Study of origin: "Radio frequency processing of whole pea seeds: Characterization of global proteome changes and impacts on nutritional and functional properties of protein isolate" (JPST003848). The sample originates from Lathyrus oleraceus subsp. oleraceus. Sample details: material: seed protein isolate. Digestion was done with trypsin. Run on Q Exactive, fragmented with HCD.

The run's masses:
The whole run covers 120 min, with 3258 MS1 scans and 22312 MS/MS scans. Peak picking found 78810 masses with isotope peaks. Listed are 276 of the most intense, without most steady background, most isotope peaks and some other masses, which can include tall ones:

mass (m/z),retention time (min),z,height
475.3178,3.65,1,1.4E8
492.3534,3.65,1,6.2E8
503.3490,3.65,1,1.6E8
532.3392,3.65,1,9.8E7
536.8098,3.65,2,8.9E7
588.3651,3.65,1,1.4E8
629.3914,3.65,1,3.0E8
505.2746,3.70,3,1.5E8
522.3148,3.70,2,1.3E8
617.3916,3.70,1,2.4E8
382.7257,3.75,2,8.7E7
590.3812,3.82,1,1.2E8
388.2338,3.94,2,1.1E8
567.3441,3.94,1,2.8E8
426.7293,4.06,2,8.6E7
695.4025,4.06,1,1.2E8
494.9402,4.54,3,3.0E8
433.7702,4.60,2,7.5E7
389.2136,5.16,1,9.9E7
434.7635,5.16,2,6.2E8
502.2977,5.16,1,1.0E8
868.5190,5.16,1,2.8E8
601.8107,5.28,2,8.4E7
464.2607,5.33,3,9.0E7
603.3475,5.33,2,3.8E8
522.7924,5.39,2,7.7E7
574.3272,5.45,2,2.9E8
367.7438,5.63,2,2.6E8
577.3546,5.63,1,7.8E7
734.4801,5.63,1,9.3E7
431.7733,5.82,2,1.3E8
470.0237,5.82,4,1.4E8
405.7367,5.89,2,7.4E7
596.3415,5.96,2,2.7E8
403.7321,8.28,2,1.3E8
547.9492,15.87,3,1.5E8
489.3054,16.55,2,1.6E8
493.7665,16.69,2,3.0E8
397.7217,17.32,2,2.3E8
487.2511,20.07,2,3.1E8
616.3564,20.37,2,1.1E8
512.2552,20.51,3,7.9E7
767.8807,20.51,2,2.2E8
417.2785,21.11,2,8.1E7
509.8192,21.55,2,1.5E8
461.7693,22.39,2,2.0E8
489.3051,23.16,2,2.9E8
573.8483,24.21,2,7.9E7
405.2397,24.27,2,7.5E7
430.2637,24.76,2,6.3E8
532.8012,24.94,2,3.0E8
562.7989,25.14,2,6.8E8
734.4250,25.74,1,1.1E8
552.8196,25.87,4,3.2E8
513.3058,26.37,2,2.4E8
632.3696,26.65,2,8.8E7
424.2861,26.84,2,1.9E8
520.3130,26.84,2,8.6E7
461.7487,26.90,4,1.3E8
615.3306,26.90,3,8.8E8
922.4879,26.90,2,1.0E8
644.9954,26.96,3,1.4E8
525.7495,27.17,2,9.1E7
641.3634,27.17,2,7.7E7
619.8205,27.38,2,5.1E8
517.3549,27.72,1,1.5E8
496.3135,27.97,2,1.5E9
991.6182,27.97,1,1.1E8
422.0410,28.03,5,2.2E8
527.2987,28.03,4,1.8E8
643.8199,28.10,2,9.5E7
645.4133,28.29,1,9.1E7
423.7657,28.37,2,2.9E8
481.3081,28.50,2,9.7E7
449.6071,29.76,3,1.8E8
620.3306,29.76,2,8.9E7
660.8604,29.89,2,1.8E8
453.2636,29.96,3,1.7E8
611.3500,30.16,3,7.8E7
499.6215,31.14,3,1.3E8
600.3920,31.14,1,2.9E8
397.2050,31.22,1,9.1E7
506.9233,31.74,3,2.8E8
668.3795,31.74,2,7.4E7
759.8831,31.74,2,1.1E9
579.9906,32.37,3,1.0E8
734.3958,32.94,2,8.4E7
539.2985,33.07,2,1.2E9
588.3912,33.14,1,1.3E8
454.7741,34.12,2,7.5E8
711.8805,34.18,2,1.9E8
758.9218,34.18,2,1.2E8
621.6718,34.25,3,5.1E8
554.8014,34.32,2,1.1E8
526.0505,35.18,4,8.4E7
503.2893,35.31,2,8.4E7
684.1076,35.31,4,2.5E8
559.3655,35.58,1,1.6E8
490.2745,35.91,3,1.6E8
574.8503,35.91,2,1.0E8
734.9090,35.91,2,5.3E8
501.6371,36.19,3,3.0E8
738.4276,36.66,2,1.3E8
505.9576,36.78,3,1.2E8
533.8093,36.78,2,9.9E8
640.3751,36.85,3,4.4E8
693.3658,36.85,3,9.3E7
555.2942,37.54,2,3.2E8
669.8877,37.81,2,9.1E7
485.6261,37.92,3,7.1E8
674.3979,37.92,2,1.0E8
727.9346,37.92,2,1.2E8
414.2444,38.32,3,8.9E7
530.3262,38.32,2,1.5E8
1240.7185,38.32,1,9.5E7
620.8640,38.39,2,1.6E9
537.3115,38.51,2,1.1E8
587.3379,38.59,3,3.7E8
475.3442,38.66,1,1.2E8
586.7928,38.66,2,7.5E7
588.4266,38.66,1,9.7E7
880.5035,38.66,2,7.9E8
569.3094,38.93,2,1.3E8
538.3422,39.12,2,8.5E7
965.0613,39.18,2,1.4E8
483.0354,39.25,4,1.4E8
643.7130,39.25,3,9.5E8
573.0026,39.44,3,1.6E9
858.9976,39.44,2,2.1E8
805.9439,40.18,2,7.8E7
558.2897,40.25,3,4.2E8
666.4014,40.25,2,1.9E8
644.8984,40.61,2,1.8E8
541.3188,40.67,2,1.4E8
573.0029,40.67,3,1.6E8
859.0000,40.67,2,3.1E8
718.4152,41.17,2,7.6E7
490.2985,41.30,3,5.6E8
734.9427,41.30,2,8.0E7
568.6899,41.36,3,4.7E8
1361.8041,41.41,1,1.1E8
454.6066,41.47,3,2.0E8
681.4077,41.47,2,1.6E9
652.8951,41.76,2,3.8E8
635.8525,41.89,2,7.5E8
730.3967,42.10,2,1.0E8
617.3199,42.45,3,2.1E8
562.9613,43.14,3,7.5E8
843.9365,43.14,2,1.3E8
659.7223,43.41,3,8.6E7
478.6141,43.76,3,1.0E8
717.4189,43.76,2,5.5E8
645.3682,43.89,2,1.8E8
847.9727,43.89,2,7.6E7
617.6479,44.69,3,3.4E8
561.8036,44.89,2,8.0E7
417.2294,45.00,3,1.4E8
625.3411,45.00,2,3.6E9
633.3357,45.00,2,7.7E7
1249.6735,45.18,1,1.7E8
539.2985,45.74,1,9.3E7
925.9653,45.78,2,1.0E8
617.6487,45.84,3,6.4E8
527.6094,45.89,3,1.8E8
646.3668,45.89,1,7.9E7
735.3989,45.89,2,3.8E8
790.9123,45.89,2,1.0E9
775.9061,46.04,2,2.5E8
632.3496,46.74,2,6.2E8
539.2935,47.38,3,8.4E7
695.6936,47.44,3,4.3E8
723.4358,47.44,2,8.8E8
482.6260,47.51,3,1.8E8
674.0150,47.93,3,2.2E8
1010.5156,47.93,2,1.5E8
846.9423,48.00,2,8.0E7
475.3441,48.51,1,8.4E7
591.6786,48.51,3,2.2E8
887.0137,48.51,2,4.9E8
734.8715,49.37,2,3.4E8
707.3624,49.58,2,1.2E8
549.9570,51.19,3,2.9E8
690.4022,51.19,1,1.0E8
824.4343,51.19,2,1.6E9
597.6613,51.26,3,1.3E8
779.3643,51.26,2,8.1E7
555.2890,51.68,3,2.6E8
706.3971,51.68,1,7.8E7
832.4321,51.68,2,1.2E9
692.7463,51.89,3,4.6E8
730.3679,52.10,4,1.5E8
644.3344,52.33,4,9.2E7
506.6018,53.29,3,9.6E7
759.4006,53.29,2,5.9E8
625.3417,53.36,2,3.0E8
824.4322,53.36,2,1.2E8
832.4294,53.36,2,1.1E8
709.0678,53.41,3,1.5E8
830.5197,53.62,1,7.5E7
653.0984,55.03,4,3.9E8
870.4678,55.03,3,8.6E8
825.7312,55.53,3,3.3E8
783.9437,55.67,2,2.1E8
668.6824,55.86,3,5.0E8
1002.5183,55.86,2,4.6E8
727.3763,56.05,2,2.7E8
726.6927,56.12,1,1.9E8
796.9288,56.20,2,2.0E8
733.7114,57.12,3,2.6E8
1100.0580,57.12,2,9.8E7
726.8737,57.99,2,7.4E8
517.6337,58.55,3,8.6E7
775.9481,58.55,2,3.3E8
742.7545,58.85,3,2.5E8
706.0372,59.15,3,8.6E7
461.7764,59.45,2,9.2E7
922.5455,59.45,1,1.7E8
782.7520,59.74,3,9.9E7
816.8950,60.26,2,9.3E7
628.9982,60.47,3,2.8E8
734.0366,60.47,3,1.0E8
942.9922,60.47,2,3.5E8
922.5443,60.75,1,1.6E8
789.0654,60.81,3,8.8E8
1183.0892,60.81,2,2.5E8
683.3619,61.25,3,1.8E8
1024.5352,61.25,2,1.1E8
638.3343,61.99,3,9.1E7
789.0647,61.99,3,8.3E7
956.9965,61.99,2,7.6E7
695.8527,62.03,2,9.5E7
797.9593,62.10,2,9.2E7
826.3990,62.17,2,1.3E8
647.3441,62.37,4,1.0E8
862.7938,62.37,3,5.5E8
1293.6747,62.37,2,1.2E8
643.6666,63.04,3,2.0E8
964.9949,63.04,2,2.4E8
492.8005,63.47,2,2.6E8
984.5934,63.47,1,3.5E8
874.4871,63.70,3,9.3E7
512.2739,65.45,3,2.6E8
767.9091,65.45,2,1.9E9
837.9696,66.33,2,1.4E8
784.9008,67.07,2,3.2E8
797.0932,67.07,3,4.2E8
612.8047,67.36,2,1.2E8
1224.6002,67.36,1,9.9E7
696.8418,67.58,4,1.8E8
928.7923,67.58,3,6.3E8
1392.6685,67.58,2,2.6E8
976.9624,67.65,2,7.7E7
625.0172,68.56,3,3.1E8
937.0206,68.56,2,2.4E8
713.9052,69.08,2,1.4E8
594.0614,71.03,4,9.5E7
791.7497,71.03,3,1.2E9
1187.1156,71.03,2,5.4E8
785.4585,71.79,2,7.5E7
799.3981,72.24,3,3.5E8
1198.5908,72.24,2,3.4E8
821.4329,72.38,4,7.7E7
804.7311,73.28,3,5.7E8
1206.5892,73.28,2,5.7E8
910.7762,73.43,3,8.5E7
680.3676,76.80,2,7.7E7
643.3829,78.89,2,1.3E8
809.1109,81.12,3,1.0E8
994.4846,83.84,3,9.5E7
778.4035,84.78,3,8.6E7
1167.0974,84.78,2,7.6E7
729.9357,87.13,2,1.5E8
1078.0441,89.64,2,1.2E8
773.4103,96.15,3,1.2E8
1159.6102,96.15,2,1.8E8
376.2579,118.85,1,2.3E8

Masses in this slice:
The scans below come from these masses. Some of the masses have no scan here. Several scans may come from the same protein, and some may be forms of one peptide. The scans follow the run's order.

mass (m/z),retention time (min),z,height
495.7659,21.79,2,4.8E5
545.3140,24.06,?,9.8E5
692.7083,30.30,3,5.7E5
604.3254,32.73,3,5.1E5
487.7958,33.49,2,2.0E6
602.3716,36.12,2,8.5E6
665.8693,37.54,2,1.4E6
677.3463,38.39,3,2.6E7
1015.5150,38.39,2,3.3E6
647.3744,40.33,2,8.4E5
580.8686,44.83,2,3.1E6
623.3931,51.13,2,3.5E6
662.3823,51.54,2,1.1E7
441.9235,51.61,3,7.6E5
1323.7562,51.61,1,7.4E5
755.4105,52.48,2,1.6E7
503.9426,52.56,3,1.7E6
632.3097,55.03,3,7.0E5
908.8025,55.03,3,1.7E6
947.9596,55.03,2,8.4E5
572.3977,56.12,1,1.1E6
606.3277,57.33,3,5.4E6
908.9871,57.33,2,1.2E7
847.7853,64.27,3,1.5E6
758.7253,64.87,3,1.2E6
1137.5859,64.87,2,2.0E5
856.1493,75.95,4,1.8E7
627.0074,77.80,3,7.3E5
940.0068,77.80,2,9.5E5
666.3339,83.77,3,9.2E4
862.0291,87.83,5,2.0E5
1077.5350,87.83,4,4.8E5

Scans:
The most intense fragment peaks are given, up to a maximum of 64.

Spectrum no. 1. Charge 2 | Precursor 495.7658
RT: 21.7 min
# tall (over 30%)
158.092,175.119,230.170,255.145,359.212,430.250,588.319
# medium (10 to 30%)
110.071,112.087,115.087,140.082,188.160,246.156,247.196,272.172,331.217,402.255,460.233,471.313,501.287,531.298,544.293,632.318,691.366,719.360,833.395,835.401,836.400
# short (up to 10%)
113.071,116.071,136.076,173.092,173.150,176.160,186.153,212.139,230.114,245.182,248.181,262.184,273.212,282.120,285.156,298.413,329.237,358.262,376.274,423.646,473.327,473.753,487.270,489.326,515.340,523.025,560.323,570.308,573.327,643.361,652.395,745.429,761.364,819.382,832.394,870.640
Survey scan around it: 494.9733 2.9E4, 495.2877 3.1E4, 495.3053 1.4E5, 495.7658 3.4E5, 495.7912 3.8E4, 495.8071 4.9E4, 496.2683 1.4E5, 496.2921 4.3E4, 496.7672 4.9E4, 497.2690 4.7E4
Call: (tmt)-EATGMPR [0.98]
From: DUF3700 domain-containing protein (KIW84_063299, A0A9D5A732)
Explained peaks:
Imm-R-NH3: 112.087
y1-NH3+: 158.092
internal AT: 173.092
y1+: 175.119
internal ATG: 230.114
intact tag: 230.170
y2-NH3+: 255.145
y2+: 272.172
a1+: 331.217
b1+: 359.212
a2+: 402.255
b2+: 430.250
y4+: 460.233
b3+: 531.298
a4+: 560.323
b4-H2O+: 570.308
b4+: 588.319
y6+: 632.318
a5+: 691.366
b5+: 719.360

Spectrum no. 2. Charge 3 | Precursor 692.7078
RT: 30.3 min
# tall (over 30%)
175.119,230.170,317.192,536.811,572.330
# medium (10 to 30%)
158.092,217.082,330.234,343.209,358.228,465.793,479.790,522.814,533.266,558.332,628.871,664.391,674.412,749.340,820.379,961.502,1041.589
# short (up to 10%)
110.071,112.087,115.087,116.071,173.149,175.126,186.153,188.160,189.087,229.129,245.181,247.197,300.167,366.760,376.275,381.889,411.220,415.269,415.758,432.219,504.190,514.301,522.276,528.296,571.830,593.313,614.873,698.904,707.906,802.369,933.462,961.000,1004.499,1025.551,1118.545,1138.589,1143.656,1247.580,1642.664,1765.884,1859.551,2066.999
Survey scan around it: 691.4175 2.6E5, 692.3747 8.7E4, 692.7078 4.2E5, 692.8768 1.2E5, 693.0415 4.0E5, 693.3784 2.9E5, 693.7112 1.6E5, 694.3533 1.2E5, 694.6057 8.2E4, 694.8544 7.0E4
Call: (tmt)-QK(tmt)NENALASETDAAR [0.99]
From: Transmembrane protein (KIW84_072066, A0A9D4VL80)
Explained peaks:
Imm-R-NH3: 112.087
y1-NH3+: 158.092
y1+: 175.119
internal SE-CO: 189.087
internal SE: 217.082
y2-NH3+: 229.129
intact tag: 230.170
y3-NH3+: 300.167
y3+: 317.192
a1+: 330.234
b1+: 358.228
b3++: 415.269
y4+: 432.219
b4++: 479.790
b5-NH3++: 528.296
y5+: 533.266
b5++: 536.811
b6++: 572.330
b7++: 628.871
b8++: 664.391
b9-H2O++: 698.904
b9++: 707.906
y7+: 749.340
y8-H2O+: 802.369
y8+: 820.379
y9+: 933.462
y10+: 1004.499
y11+: 1118.545
b6+: 1143.656
y12+: 1247.580

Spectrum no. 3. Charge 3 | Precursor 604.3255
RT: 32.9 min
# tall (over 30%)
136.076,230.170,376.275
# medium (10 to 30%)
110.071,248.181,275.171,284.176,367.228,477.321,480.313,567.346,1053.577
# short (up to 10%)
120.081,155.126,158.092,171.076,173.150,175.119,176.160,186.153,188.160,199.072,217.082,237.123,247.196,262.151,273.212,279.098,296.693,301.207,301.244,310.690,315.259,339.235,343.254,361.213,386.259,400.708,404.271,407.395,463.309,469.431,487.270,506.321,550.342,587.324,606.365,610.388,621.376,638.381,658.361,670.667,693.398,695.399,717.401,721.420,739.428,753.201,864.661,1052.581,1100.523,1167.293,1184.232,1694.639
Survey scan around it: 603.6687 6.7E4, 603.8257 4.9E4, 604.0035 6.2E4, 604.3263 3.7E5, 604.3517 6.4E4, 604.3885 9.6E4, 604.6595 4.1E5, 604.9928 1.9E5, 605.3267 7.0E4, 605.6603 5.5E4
Call: (tmt)-HLSATYDTSETK(tmt) [0.99]
From: Class II aldolase/adducin N-terminal domain-containing protein (KIW84_056792, A0A9D4X1G3)
Explained peaks:
Imm-H: 110.071
Imm-Y: 136.076
intact tag: 230.170
b3-H2O++: 275.171
b3++: 284.176
b4-H2O++: 310.690
a1+: 339.235
b5-H2O++: 361.213
b1+: 367.228
y1+: 376.275
y2+: 477.321
b2+: 480.313
b3+: 567.346
y3+: 606.365
a4+: 610.388
b4+: 638.381
y4+: 693.398
b5-H2O+: 721.420
b5+: 739.428

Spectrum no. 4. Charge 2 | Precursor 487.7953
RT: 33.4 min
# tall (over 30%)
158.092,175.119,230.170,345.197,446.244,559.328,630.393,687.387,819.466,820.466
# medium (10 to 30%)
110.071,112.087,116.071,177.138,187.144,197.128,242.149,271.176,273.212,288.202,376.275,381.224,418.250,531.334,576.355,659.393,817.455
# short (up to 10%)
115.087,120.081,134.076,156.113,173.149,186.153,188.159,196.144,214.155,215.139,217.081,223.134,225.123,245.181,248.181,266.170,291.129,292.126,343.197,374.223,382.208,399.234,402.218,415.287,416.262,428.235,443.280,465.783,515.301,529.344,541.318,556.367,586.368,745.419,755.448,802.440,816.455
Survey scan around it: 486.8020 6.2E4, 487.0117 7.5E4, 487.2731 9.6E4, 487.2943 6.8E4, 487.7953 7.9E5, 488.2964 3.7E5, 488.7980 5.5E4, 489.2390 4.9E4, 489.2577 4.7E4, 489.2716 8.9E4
Call: (tmt)-DTLAGLR [0.15] / (tmt)-DTLALGR [0.05] / other [0.80]
Two adjacent residues could be the other way round.
Explained peaks, assuming the first:
Imm-R-NH3: 112.087
y1-NH3+: 158.092
y1+: 175.119
internal TL-CO: 187.144
internal TL-H2O: 197.128
internal TL: 215.139
intact tag: 230.170
internal LAG: 242.149
y2-NH3+: 271.176
y2+: 288.202
internal TLAG: 343.197
b1+: 345.197
y4-NH3+: 399.234
y4+: 416.262
a2+: 418.250
b2-H2O+: 428.235
b2+: 446.244
y5+: 529.344
a3+: 531.334
b3-H2O+: 541.318
b3+: 559.328
y6+: 630.393
a5+: 659.393
b5+: 687.387

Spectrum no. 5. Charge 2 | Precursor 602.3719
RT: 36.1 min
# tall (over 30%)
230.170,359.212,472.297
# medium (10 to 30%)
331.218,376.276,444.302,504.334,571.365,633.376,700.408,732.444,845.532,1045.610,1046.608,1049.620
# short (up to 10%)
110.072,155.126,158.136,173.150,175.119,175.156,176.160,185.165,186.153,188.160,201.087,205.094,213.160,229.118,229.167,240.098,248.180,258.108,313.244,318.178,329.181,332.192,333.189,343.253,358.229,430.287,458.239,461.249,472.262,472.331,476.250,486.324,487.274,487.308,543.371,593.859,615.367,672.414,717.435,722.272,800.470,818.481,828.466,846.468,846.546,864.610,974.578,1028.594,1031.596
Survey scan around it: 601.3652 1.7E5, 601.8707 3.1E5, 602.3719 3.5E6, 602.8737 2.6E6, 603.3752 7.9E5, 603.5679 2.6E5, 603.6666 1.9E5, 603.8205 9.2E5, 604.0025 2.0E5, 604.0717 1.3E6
Call: (tmt)-ELVQ(deam)AGK(tmt) [0.98]
From: Transaldolase (KIW84_036279, A0A9D5B6T3)
Explained peaks:
internal LV-CO: 185.165
internal Q(deam)A: 201.087
internal LV: 213.160
internal VQ(deam): 229.118
intact tag: 230.170
internal Q(deam)AG: 258.108
a1+: 331.218
b1+: 359.212
y1+: 376.276
a2+: 444.302
b2+: 472.297
y3-H2O+: 486.324
y3-NH3+: 487.308
y3+: 504.334
a3+: 543.371
b3+: 571.365
prec-NH3++: 593.859
y4-H2O+: 615.367
y4+: 633.376
a4+: 672.414
b4+: 700.408
y5+: 732.444
a6+: 800.470
b6+: 828.466
y6+: 845.532

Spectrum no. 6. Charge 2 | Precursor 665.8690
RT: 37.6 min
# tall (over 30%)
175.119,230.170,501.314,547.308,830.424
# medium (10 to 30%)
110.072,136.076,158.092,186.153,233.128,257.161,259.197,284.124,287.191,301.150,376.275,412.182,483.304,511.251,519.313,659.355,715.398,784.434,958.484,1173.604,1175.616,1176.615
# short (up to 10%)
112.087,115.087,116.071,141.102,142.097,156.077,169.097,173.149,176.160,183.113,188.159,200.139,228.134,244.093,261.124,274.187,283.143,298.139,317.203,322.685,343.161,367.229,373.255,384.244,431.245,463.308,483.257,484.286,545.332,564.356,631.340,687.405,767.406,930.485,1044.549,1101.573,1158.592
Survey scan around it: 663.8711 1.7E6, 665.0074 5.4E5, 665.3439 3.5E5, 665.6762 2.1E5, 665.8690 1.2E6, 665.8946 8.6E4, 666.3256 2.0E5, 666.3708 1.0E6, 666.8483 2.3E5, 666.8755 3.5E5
Call: (tmt)-GPYPADQVVR [0.99]
From: DUF3700 domain-containing protein (KIW84_063299, A0A9D5A732)
Explained peaks:
Imm-R-NH3: 112.087
Imm-Y: 136.076
internal PA-CO: 141.102
y1-NH3+: 158.092
internal PA: 169.097
y1+: 175.119
internal QV-CO: 200.139
internal QV: 228.134
intact tag: 230.170
internal PY-CO: 233.128
internal DQ: 244.093
y2-NH3+: 257.161
a1+: 259.197
internal PY: 261.124
y2+: 274.187
internal PAD: 284.124
b1+: 287.191
internal DQV: 343.161
y3+: 373.255
b2+: 384.244
internal PADQ: 412.182
y4-H2O+: 483.304
y4-NH3+: 484.286
y4+: 501.314
internal PADQV: 511.251
a3+: 519.313
b3+: 547.308
a5+: 687.405
b5+: 715.398
y7-NH3+: 767.406
y7+: 784.434
b6+: 830.424
a7+: 930.485
b7+: 958.484
y9+: 1044.549

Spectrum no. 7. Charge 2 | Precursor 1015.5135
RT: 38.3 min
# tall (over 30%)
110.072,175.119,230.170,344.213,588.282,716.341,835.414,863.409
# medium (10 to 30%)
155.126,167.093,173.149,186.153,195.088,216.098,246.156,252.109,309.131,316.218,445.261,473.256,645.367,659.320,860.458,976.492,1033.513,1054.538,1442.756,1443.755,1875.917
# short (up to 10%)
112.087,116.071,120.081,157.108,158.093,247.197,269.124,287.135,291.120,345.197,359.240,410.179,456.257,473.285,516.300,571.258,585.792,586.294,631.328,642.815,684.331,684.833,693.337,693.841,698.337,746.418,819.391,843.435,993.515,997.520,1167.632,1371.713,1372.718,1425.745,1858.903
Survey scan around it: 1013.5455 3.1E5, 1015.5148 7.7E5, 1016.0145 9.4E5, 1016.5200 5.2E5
Call: (tmt)-NEDAGFIGHNTATNIAR [0.99]
From: SMP domain-containing protein (KIW84_056655, A0A9D4X228)
Explained peaks:
Imm-H: 110.072
Imm-R-NH3: 112.087
Imm-F: 120.081
y1-H2O+: 157.108
y1-NH3+: 158.093
internal GH-CO: 167.093
y1+: 175.119
internal GH: 195.088
internal NT: 216.098
intact tag: 230.170
y2+: 246.156
internal HN: 252.109
internal NTA-H2O: 269.124
internal NTA: 287.135
internal GHN: 309.131
a1+: 316.218
b1+: 344.213
y3+: 359.240
internal GHNT: 410.179
a2+: 445.261
y4-NH3+: 456.257
b2+: 473.256
y4+: 473.285
b3-NH3+: 571.258
b9++: 585.792
b9++ isotope: 586.294
b3+: 588.282
a4+: 631.328
b10++: 642.815
y6+: 645.367
b4+: 659.320
b11-H2O++: 684.331
b11-H2O++ isotope: 684.833
b11++: 693.337
b11++ isotope: 693.841
b5-H2O+: 698.337
b5+: 716.341
y7+: 746.418
a6+: 835.414
y8-NH3+: 843.435
y8+: 860.458
b6+: 863.409
b7+: 976.492
y9+: 997.520
b8+: 1033.513
y10+: 1054.538
y11+: 1167.632
y13+: 1371.713
y13+ isotope: 1372.718
y14+: 1442.756
y14+ isotope: 1443.755

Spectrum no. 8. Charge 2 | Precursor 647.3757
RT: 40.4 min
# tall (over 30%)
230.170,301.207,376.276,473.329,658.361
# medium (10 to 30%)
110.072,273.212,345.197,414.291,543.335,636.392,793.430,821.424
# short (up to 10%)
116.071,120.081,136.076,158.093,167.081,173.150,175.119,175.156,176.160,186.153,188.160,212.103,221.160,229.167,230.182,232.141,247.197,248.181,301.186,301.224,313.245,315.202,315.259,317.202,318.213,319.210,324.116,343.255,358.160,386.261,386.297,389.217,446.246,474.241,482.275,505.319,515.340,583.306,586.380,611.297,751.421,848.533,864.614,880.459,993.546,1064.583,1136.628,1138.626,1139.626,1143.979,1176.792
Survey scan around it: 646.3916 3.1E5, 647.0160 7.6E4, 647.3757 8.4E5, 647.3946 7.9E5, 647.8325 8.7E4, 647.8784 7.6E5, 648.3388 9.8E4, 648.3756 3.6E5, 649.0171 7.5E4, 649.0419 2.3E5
Call: (tmt)-AIEDYPK(tmt) [0.99]
From: Class II aldolase/adducin N-terminal domain-containing protein (KIW84_056792, A0A9D4X1G3)
Explained peaks:
Imm-Y: 136.076
intact tag: 230.170
a1+: 273.212
b1+: 301.207
internal IED: 358.160
y1+: 376.276
a2+: 386.297
b2+: 414.291
y2+: 473.329
a3+: 515.340
b3+: 543.335
y3+: 636.392
b4+: 658.361
y4+: 751.421
a5+: 793.430
b5+: 821.424
y5+: 880.459
y6+: 993.546

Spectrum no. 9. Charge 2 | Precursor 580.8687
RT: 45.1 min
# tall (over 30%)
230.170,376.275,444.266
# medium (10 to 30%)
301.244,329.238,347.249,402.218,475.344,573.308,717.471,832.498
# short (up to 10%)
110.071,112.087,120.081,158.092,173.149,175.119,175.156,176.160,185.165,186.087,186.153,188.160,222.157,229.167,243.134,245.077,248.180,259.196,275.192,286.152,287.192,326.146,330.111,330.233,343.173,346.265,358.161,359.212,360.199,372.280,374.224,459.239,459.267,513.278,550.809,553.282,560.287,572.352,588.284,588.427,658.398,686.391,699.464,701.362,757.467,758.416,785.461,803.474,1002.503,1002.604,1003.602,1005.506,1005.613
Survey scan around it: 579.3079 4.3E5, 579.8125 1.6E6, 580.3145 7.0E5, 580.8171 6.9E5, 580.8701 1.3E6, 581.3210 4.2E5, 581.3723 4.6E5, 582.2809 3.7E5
Call: none found

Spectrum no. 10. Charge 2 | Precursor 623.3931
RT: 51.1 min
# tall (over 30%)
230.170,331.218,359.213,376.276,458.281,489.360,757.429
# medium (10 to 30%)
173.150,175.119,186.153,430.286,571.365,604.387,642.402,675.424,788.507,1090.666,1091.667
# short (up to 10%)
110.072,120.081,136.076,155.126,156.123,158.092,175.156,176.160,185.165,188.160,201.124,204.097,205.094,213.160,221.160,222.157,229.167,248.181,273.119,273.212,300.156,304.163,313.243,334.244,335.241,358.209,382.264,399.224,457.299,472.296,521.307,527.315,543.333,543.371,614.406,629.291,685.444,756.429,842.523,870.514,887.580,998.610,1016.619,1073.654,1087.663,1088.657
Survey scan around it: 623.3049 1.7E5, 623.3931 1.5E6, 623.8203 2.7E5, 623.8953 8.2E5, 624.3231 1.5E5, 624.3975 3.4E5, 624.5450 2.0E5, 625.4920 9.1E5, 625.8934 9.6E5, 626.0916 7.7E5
Call: (tmt)-EVIADLK(tmt) [0.99]
From: 5-methyltetrahydropteroyltriglutamate--homocysteine S-methyltransferase (KIW84_032937, A0A068LJH6)
Explained peaks:
internal VI-CO: 185.165
internal VI: 213.160
intact tag: 230.170
internal IAD: 300.156
a1+: 331.218
b1+: 359.213
y1+: 376.276
internal VIAD: 399.224
a2+: 430.286
b2+: 458.281
y2+: 489.360
a3+: 543.371
b3+: 571.365
y3+: 604.387
a4+: 614.406
b4+: 642.402
y4+: 675.424
b5+: 757.429
y5+: 788.507
a6+: 842.523
b6+: 870.514
y6+: 887.580

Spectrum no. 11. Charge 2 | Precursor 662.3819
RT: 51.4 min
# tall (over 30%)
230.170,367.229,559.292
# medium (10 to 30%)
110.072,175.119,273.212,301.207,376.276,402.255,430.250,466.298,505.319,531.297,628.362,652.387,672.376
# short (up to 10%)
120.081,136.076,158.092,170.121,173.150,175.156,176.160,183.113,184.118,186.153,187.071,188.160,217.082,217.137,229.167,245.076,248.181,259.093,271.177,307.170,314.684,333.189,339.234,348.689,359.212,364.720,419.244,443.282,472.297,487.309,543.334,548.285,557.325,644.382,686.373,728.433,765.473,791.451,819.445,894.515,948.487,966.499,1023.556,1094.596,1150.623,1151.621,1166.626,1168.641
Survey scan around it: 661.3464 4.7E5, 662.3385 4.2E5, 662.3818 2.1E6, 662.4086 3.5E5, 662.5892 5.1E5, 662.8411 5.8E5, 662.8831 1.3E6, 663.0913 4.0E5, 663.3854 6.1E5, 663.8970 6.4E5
Call: (tmt)-AEELFEK(tmt) [0.99]
From: Adenosylhomocysteinase (KIW84_052966, A0A9D4WQ43) (or a close relative)
Explained peaks:
Imm-F: 120.081
intact tag: 230.170
a1+: 273.212
b1+: 301.207
y1+: 376.276
a2+: 402.255
b2+: 430.250
y2-H2O+: 487.309
y2+: 505.319
a3+: 531.297
b3+: 559.292
a4+: 644.382
y3+: 652.387
b4+: 672.376
y4+: 765.473
a5+: 791.451
b5+: 819.445
y5+: 894.515
b6+: 948.487
y6+: 1023.556

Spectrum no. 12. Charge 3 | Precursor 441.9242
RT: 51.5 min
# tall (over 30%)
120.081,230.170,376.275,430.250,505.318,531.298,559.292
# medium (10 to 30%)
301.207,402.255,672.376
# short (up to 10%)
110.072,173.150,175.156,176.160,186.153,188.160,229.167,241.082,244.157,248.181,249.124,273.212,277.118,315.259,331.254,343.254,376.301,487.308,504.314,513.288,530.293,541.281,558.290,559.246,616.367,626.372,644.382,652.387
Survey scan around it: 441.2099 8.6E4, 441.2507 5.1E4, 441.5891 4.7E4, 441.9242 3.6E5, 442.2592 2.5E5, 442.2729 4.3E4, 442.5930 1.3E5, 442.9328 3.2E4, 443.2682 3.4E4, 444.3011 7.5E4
The same neutral mass as scan 11, at another charge and at about the same time. Shared peaks include scan 11's b1+, b2+, b3+, b4+, y1+, y2+ and y3+.
Call: (tmt)-AEELFEK(tmt) [0.99]
From: Adenosylhomocysteinase (KIW84_052966, A0A9D4WQ43) (or a close relative)
Explained peaks:
Imm-F: 120.081
intact tag: 230.170
y2-H2O++: 244.157
internal FE-CO: 249.124
a1+: 273.212
internal FE: 277.118
b1+: 301.207
y1+: 376.275
a2+: 402.255
b2+: 430.250
y2-H2O+: 487.308
y2+: 505.318
a3+: 531.298
b3-H2O+: 541.281
b3+: 559.292
a4+: 644.382
y3+: 652.387
b4+: 672.376

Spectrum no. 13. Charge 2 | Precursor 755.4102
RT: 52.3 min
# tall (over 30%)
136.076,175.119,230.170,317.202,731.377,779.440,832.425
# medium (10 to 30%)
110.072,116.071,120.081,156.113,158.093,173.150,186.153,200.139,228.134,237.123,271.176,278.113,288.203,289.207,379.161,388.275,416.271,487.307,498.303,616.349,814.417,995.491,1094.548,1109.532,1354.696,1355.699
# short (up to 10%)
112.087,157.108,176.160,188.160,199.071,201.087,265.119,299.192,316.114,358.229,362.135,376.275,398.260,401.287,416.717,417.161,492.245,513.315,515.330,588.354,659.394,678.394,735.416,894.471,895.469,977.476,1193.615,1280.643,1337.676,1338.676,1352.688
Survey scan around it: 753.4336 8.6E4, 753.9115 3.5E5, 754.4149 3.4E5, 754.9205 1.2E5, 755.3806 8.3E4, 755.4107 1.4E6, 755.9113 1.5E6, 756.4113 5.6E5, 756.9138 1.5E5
Call: (tmt)-SVAEDTYNILR [0.99]
From: Outer envelope pore protein 16 (KIW84_057846, A0A9D4X498)
Explained peaks:
Imm-R-NH3: 112.087
Imm-Y: 136.076
y1-H2O+: 157.108
y1-NH3+: 158.093
y1+: 175.119
internal NI-CO: 200.139
internal AE: 201.087
internal NI: 228.134
intact tag: 230.170
internal TY-CO: 237.123
internal TY: 265.119
y2-NH3+: 271.176
internal YN: 278.113
y2+: 288.203
a1+: 289.207
internal AED: 316.114
b1+: 317.202
internal TYN: 379.161
a2+: 388.275
b2-H2O+: 398.260
y3+: 401.287
b2+: 416.271
internal AEDT: 417.161
b3+: 487.307
internal TYNI: 492.245
y4-NH3+: 498.303
y4+: 515.330
a4+: 588.354
b4+: 616.349
y5+: 678.394
b5+: 731.377
y6+: 779.440
b6-H2O+: 814.417
b6+: 832.425
y7+: 894.471
b7-H2O+: 977.476
b7+: 995.491
y9+: 1094.548
b8+: 1109.532
y10+: 1193.615

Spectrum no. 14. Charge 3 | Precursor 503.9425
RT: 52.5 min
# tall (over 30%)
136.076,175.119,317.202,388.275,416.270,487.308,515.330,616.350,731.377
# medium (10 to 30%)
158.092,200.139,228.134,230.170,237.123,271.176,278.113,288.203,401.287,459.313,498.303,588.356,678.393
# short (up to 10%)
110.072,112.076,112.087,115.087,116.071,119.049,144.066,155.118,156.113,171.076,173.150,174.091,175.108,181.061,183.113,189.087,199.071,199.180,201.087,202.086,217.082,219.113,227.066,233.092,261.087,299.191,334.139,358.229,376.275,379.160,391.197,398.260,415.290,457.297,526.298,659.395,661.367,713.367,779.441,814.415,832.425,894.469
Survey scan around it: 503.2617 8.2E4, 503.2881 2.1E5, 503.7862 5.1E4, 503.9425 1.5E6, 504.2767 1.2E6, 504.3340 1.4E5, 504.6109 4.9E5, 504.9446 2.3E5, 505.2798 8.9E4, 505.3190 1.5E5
Same neutral mass as scan 13, in a different charge state and at about the same time. Shared peaks include scan 13's b6+, y1+, y2+, y3+, y4+, y5+, y6+ and y7+.
Call: (tmt)-SVAEDTYNILR [0.99]
From: Outer envelope pore protein 16 (KIW84_057846, A0A9D4X498)
Explained peaks:
Imm-R-NH3: 112.087
Imm-Y: 136.076
y1-NH3+: 158.092
y1+: 175.119
internal DT-CO: 189.087
internal DT-H2O: 199.071
internal NI-CO: 200.139
internal AE: 201.087
internal DT: 217.082
internal NI: 228.134
intact tag: 230.170
y2-NH3+: 271.176
internal YN: 278.113
y2+: 288.203
b1+: 317.202
internal TYN: 379.160
a2+: 388.275
internal YNI: 391.197
b2-H2O+: 398.260
y3+: 401.287
b2+: 416.270
a3+: 459.313
b3+: 487.308
y4-NH3+: 498.303
y4+: 515.330
a4+: 588.356
b4+: 616.350
y5-NH3+: 661.367
y5+: 678.393
b5-H2O+: 713.367
b5+: 731.377
y6+: 779.441
b6-H2O+: 814.415
b6+: 832.425
y7+: 894.469

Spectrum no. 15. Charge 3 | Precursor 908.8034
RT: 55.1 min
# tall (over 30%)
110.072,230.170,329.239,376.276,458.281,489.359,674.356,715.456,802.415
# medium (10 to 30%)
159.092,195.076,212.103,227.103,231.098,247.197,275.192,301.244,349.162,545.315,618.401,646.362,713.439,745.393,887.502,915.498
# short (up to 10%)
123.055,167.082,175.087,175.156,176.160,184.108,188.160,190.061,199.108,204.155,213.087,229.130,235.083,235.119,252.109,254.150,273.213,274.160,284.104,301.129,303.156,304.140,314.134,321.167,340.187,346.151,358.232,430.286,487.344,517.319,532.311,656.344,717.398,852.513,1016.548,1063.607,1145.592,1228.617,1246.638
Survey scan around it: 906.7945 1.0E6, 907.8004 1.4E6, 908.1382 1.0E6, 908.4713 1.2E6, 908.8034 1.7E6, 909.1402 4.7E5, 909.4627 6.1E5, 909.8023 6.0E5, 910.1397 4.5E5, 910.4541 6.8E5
Call: unidentified

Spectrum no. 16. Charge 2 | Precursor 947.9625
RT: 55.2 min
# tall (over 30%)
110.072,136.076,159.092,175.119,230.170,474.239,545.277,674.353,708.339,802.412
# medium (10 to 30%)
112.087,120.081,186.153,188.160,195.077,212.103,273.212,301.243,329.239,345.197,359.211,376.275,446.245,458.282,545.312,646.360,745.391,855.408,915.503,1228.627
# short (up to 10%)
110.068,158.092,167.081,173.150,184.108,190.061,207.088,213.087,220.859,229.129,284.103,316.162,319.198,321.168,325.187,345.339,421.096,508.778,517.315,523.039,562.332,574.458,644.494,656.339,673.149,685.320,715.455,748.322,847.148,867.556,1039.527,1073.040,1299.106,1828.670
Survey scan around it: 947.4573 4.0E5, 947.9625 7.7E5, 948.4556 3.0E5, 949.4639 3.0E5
Call: (tmt)-DEAYFYSNASALASR picked at isotope +1 [0.99]
From: a variant or close relative of 5-methyltetrahydropteroyltriglutamate--homocysteine S-methyltransferase (KIW84_032937, A0A068LJH6)
Explained peaks:
Imm-R-NH3: 112.087
Imm-F: 120.081
Imm-Y: 136.076
y1-NH3+: 158.092
y1+: 175.119
intact tag: 230.170
y3-NH3+: 316.162
b1+: 345.197
a2+: 446.245
b2+: 474.239
b3+: 545.277
b4+: 708.339
b5+: 855.408

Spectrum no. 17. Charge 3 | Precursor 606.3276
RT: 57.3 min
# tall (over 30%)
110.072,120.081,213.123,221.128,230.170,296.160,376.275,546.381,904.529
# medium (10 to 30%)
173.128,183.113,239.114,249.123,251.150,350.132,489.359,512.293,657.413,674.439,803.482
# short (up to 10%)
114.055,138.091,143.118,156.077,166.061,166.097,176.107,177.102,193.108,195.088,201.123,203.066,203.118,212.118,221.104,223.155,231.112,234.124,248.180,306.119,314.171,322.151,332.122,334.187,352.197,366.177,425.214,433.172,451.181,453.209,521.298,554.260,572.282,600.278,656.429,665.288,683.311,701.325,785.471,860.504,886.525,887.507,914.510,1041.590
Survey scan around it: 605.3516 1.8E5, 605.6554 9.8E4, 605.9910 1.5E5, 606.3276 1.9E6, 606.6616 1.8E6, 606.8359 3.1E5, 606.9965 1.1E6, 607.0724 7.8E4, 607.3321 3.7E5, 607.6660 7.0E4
Call: (ac)-AVTFSDLHTEQGIK(tmt) [0.99]
From: Translation elongation factor EF1B beta/delta subunit guanine nucleotide exchange domain-containing protein (KIW84_020638, A0A9D4Y628)
Explained peaks:
Imm-H: 110.072
b1+: 114.055
Imm-F: 120.081
internal VT-CO: 173.128
internal VT-H2O: 183.113
internal VT: 201.123
internal SD: 203.066
b2+: 213.123
internal HT-H2O: 221.104
internal TF-CO: 221.128
internal LH-CO: 223.155
intact tag: 230.170
internal TF-H2O: 231.112
internal HT: 239.114
internal TF: 249.123
internal LH: 251.150
b3-H2O+: 296.160
b3+: 314.171
internal FSD-H2O: 332.122
internal LHT-H2O: 334.187
internal FSD: 350.132
internal LHT: 352.197
internal DLH: 366.177
y1+: 376.275
internal TFSD: 451.181
internal SDLH: 453.209
y2+: 489.359
y7-H2O++: 512.293
y7++: 521.298
y3+: 546.381
y4-H2O+: 656.429
y4-NH3+: 657.413
y4+: 674.439
y5-H2O+: 785.471
y5+: 803.482
y6-H2O+: 886.525
y6-NH3+: 887.507
y6+: 904.529
y7+: 1041.590

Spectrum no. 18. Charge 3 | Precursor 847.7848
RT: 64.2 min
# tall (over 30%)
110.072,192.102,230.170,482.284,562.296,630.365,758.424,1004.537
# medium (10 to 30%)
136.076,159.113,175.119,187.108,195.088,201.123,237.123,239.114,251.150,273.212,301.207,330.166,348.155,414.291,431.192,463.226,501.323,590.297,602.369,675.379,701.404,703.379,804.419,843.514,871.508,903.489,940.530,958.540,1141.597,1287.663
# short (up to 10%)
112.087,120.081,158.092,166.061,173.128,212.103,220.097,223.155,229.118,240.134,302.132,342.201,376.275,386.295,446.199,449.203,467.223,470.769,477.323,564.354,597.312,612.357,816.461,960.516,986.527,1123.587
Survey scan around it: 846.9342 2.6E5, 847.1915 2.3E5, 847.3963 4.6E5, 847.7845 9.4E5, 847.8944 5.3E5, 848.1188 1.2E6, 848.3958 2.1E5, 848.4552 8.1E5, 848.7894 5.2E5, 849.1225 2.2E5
Call: (tmt)-ALSEAGLSVDDIHTVEIVGSGSR [0.99]
From: Ig-like domain-containing protein (KIW84_077127, A0A9D4VYB9)
Explained peaks:
Imm-H: 110.072
Imm-R-NH3: 112.087
y1-NH3+: 158.092
internal SV-CO: 159.113
internal LS-CO: 173.128
y1+: 175.119
internal SV: 187.108
internal LS: 201.123
internal IH-CO: 223.155
internal DI: 229.118
intact tag: 230.170
internal HT: 239.114
internal IH: 251.150
a1+: 273.212
b1+: 301.207
internal SVD: 302.132
internal LSE: 330.166
internal VEI: 342.201
a2+: 386.295
b2+: 414.291
y5-NH3+: 446.199
y5+: 463.226
internal DIHT: 467.223
b3+: 501.323
y6+: 562.296
a4+: 602.369
b4-H2O+: 612.357
b4+: 630.365
y7+: 675.379
b5+: 701.404
b6+: 758.424
y8+: 804.419
a7+: 843.514
b7+: 871.508
y9+: 903.489
b8-H2O+: 940.530
b8+: 958.540
y10-H2O+: 986.527
y10+: 1004.537
y11-H2O+: 1123.587
y11+: 1141.597
b11+: 1287.663

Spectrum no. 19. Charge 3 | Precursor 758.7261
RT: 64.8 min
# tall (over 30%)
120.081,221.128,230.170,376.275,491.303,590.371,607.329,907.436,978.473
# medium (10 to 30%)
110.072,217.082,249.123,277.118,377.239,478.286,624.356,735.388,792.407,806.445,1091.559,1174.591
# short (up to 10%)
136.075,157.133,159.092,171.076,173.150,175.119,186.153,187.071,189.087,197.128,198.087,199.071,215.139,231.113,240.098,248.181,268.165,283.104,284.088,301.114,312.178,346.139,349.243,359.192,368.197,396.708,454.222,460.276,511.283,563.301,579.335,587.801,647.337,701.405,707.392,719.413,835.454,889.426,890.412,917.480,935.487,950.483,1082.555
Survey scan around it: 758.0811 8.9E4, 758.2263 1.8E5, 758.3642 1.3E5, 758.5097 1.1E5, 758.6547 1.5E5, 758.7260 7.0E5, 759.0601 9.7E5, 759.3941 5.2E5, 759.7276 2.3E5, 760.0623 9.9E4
Call: (tmt)-FTEQGDALTFESEVDK(tmt) [0.98]
From: glucose-6-phosphate 1-epimerase (KIW84_014049, A0A9D5GYM1)
Explained peaks:
Imm-F: 120.081
internal DA: 187.071
internal ES-CO: 189.087
internal LT-H2O: 197.128
internal ES-H2O: 199.071
internal LT: 215.139
internal ES: 217.082
internal TF-CO: 221.128
intact tag: 230.170
internal TF-H2O: 231.113
internal TF: 249.123
internal FE: 277.118
internal QGD: 301.114
a1+: 349.243
y1+: 376.275
b1+: 377.239
b2-H2O+: 460.276
b2+: 478.286
y2+: 491.303
a3+: 579.335
y3+: 590.371
b3+: 607.329
y4-H2O+: 701.405
a4+: 707.392
y4+: 719.413
b4+: 735.388
b5+: 792.407
y5+: 806.445
b6-H2O+: 889.426
b6-NH3+: 890.412
b6+: 907.436
y6-H2O+: 917.480
y6+: 935.487
a7+: 950.483
b7+: 978.473
y7+: 1082.555
b8+: 1091.559
b9-H2O+: 1174.591

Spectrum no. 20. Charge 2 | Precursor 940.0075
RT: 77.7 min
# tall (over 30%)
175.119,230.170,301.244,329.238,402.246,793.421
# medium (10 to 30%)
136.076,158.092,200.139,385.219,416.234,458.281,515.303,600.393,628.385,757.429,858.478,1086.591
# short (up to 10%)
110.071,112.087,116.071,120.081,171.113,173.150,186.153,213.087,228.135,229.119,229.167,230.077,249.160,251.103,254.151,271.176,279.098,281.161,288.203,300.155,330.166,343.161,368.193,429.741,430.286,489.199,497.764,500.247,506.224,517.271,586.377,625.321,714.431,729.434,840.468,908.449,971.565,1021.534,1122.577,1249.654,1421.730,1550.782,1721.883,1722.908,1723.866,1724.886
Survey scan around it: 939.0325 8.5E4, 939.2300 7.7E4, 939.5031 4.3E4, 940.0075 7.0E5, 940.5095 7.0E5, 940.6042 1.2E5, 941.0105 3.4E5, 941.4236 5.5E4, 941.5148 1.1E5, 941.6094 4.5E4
Call: (tmt)-VEGLETLDYLDNLR [0.99]
From: glucose-6-phosphate 1-epimerase (KIW84_014049, A0A9D5GYM1)
Explained peaks:
Imm-R-NH3: 112.087
Imm-Y: 136.076
y1-NH3+: 158.092
internal GL: 171.113
y1+: 175.119
internal NL-CO: 200.139
internal NL: 228.135
internal LD: 229.119
internal DN: 230.077
intact tag: 230.170
internal DY-CO: 251.103
y2-NH3+: 271.176
internal DY: 279.098
y2+: 288.203
internal EGL: 300.155
a1+: 301.244
b1+: 329.238
internal TLD: 330.166
internal LDN: 343.161
y3-NH3+: 385.219
y3+: 402.246
a2+: 430.286
b2+: 458.281
y4-NH3+: 500.247
internal YLDN: 506.224
b3+: 515.303
y4+: 517.271
a4+: 600.393
b4+: 628.385
a5+: 729.434
b5+: 757.429
y6+: 793.421
b6-H2O+: 840.468
b6+: 858.478
y7+: 908.449
b7+: 971.565
y8+: 1021.534
b8+: 1086.591
y9+: 1122.577
b9+: 1249.654
y12+: 1421.730
y13+: 1550.782

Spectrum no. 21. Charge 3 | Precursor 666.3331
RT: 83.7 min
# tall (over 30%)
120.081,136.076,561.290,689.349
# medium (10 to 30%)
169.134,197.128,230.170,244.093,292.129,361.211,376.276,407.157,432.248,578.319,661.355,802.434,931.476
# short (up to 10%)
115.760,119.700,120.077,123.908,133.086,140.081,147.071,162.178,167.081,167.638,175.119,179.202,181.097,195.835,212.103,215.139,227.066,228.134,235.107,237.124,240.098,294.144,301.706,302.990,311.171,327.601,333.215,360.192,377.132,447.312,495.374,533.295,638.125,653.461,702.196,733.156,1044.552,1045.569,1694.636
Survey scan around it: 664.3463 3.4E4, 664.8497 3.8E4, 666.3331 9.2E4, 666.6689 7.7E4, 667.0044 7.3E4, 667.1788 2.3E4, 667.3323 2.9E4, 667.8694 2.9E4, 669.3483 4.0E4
Call: (tmt)-MAEQLELNPVYQDFA [0.90]
From: EF-hand domain-containing protein (KIW84_030333, A0A9D4XMS7)
Explained peaks:
Imm-F: 120.081
Imm-Y: 136.076
internal PV-CO: 169.134
internal PV: 197.128
internal NP: 212.103
internal LN: 228.134
intact tag: 230.170
y2+: 237.124
internal QD: 244.093
internal YQ: 292.129
internal NPV: 311.171
a1+: 333.215
internal PVY: 360.192
b1+: 361.211
internal YQD: 407.157
b2+: 432.248
a3+: 533.295
b3+: 561.290
a4+: 661.355
b4+: 689.349
b5+: 802.434
b6+: 931.476
b7+: 1044.552

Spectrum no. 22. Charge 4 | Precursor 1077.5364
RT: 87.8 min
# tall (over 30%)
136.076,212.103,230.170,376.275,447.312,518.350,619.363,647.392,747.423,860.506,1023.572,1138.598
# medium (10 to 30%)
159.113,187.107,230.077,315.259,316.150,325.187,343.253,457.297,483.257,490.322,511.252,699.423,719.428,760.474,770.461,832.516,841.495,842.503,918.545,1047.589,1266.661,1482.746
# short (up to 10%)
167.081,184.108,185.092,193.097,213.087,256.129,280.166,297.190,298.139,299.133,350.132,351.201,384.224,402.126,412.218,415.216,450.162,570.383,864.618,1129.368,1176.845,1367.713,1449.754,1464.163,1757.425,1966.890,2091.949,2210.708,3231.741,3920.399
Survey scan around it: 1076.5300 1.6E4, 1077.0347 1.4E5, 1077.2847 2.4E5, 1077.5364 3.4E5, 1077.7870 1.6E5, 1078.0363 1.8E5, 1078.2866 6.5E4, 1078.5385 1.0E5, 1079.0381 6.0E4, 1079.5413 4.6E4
Call: (tmt)-LFEQIYDQTDGGDGYVSVEVSPNLADDTEGTIEAAK(tmt) picked at isotope +2 [0.95]
From: Transaldolase (KIW84_036279, A0A9D5B6T3)
Explained peaks:
Imm-Y: 136.076
internal VS-CO: 159.113
internal SP-H2O: 167.081
internal PN-CO: 184.108
internal SP: 185.092
internal VS: 187.107
internal PN: 212.103
internal DGG: 230.077
intact tag: 230.170
internal SVE-H2O: 298.139
internal SPN: 299.133
a1+: 315.259
internal SVE: 316.150
internal PNL: 325.187
b1+: 343.253
y1+: 376.275
internal SPNL: 412.218
internal VSVE: 415.216
y2+: 447.312
b2+: 490.322
internal PNLAD: 511.252
y3+: 518.350
b3+: 619.363
y4+: 647.392
a4+: 719.428
b4+: 747.423
y5+: 760.474
a5+: 832.516
b5-H2O+: 842.503
b5+: 860.506
y7+: 918.545
b6+: 1023.572
y8+: 1047.589
b7+: 1138.598
b8+: 1266.661
b9+: 1367.713

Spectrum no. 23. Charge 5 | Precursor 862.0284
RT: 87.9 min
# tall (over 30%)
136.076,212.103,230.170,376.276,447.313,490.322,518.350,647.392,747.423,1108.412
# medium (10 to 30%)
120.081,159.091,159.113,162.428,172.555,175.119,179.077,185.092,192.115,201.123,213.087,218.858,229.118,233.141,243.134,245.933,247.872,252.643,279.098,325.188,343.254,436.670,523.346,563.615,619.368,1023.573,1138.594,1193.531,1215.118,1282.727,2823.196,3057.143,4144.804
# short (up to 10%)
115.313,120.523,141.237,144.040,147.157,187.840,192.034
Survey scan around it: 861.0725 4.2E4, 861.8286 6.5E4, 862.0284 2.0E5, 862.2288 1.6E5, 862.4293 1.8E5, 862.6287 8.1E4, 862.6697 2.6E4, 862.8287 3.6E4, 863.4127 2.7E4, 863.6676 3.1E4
Call: (tmt)-LFEQIYDQTDGGDGYVSVEVSPNLADDTEGTIEAAK(tmt) picked at isotope +1 [0.85] / other [0.15]
From: Transaldolase (KIW84_036279, A0A9D5B6T3)
Explained peaks:
Imm-F: 120.081
Imm-Y: 136.076
internal SP: 185.092
internal VE-CO: 201.123
internal PN: 212.103
internal VE: 229.118
intact tag: 230.170
internal IE: 243.134
internal YD: 279.098
internal PNL: 325.188
b1+: 343.254
y1+: 376.276
y2+: 447.313
b2+: 490.322
y3+: 518.350
b3+: 619.368
y4+: 647.392
b4+: 747.423
b6+: 1023.573
b7+: 1138.594

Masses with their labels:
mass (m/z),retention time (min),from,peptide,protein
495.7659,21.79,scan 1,(tmt)-EATGMPR,DUF3700 domain-containing protein (A0A9D5A732)
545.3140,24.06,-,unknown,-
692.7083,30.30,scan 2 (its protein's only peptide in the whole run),(tmt)-QK(tmt)NENALASETDAAR,Transmembrane protein (A0A9D4VL80) (rests on one peptide)
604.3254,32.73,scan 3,(tmt)-HLSATYDTSETK(tmt),Class II aldolase/adducin N-terminal domain-containing protein (A0A9D4X1G3)
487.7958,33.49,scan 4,(tmt)-DTLAGLR (only a guess),-
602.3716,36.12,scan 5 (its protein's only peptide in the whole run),(tmt)-ELVQ(deam)AGK(tmt),Transaldolase (A0A9D5B6T3) (rests on one peptide)
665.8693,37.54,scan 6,(tmt)-GPYPADQVVR,DUF3700 domain-containing protein (A0A9D5A732)
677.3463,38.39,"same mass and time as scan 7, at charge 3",(tmt)-NEDAGFIGHNTATNIAR,SMP domain-containing protein (A0A9D4X228)
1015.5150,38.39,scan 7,(tmt)-NEDAGFIGHNTATNIAR,SMP domain-containing protein (A0A9D4X228)
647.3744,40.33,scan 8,(tmt)-AIEDYPK(tmt),Class II aldolase/adducin N-terminal domain-containing protein (A0A9D4X1G3)
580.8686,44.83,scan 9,unknown,-
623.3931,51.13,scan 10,(tmt)-EVIADLK(tmt),5-methyltetrahydropteroyltriglutamate--homocysteine S-methyltransferase (A0A068LJH6)
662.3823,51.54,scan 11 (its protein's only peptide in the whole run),(tmt)-AEELFEK(tmt),Adenosylhomocysteinase (A0A9D4WQ43) (or a close relative) (rests on one peptide)
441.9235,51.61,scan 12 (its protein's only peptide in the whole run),(tmt)-AEELFEK(tmt),Adenosylhomocysteinase (A0A9D4WQ43) (or a close relative) (rests on one peptide)
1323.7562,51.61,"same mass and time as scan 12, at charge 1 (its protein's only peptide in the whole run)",(tmt)-AEELFEK(tmt),Adenosylhomocysteinase (A0A9D4WQ43) (or a close relative) (rests on one peptide)
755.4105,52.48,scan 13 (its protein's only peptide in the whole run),(tmt)-SVAEDTYNILR,Outer envelope pore protein 16 (A0A9D4X498) (rests on one peptide)
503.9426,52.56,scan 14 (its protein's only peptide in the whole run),(tmt)-SVAEDTYNILR,Outer envelope pore protein 16 (A0A9D4X498) (rests on one peptide)
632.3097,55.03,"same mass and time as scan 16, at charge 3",(tmt)-DEAYFYSNASALASR picked at isotope +1,a variant or close relative of 5-methyltetrahydropteroyltriglutamate--homocysteine S-methyltransferase (A0A068LJH6)
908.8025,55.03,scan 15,unknown,-
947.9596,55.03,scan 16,(tmt)-DEAYFYSNASALASR picked at isotope +1,a variant or close relative of 5-methyltetrahydropteroyltriglutamate--homocysteine S-methyltransferase (A0A068LJH6)
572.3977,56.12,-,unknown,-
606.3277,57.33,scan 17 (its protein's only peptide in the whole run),(ac)-AVTFSDLHTEQGIK(tmt),Translation elongation factor EF1B beta/delta subunit guanine nucleotide exchange domain-containing protein (A0A9D4Y628) (rests on one peptide)
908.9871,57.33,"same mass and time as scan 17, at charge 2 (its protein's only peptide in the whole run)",(ac)-AVTFSDLHTEQGIK(tmt),Translation elongation factor EF1B beta/delta subunit guanine nucleotide exchange domain-containing protein (A0A9D4Y628) (rests on one peptide)
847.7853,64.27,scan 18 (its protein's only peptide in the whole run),(tmt)-ALSEAGLSVDDIHTVEIVGSGSR,Ig-like domain-containing protein (A0A9D4VYB9) (rests on one peptide)
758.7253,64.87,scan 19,(tmt)-FTEQGDALTFESEVDK(tmt),glucose-6-phosphate 1-epimerase (A0A9D5GYM1)
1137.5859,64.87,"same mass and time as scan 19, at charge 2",(tmt)-FTEQGDALTFESEVDK(tmt),glucose-6-phosphate 1-epimerase (A0A9D5GYM1)
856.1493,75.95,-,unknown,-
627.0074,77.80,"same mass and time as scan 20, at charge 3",(tmt)-VEGLETLDYLDNLR,glucose-6-phosphate 1-epimerase (A0A9D5GYM1)
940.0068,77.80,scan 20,(tmt)-VEGLETLDYLDNLR,glucose-6-phosphate 1-epimerase (A0A9D5GYM1)
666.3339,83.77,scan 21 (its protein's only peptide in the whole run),(tmt)-MAEQLELNPVYQDFA,EF-hand domain-containing protein (A0A9D4XMS7) (rests on one peptide)
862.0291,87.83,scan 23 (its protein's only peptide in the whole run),(tmt)-LFEQIYDQTDGGDGYVSVEVSPNLADDTEGTIEAAK(tmt) picked at isotope +1,Transaldolase (A0A9D5B6T3) (rests on one peptide)
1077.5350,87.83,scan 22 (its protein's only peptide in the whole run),(tmt)-LFEQIYDQTDGGDGYVSVEVSPNLADDTEGTIEAAK(tmt) picked at isotope +2,Transaldolase (A0A9D5B6T3) (rests on one peptide)

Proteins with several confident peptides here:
- Scans 1 and 6: 2 peptides of DUF3700 domain-containing protein (KIW84_063299, A0A9D5A732). These scans cover residues 116-125 and 233-239 of its 250 residues.
- Scans 3 and 8: 2 peptides of Class II aldolase/adducin N-terminal domain-containing protein (KIW84_056792, A0A9D4X1G3). These scans cover residues 196-202 and 317-328 of its 527 residues.
- Scans 5, 22 and 23: 2 peptides of Transaldolase (KIW84_036279, A0A9D5B6T3). These scans cover residues 139-145 and 165-200 of its 452 residues.
- Scans 10 and 16: 2 peptides of 5-methyltetrahydropteroyltriglutamate--homocysteine S-methyltransferase (KIW84_032937, A0A068LJH6) or of its close relatives.
- Scans 19 and 20: 2 peptides of glucose-6-phosphate 1-epimerase (KIW84_014049, A0A9D5GYM1). These scans cover residues 189-202 and 207-222 of its 323 residues.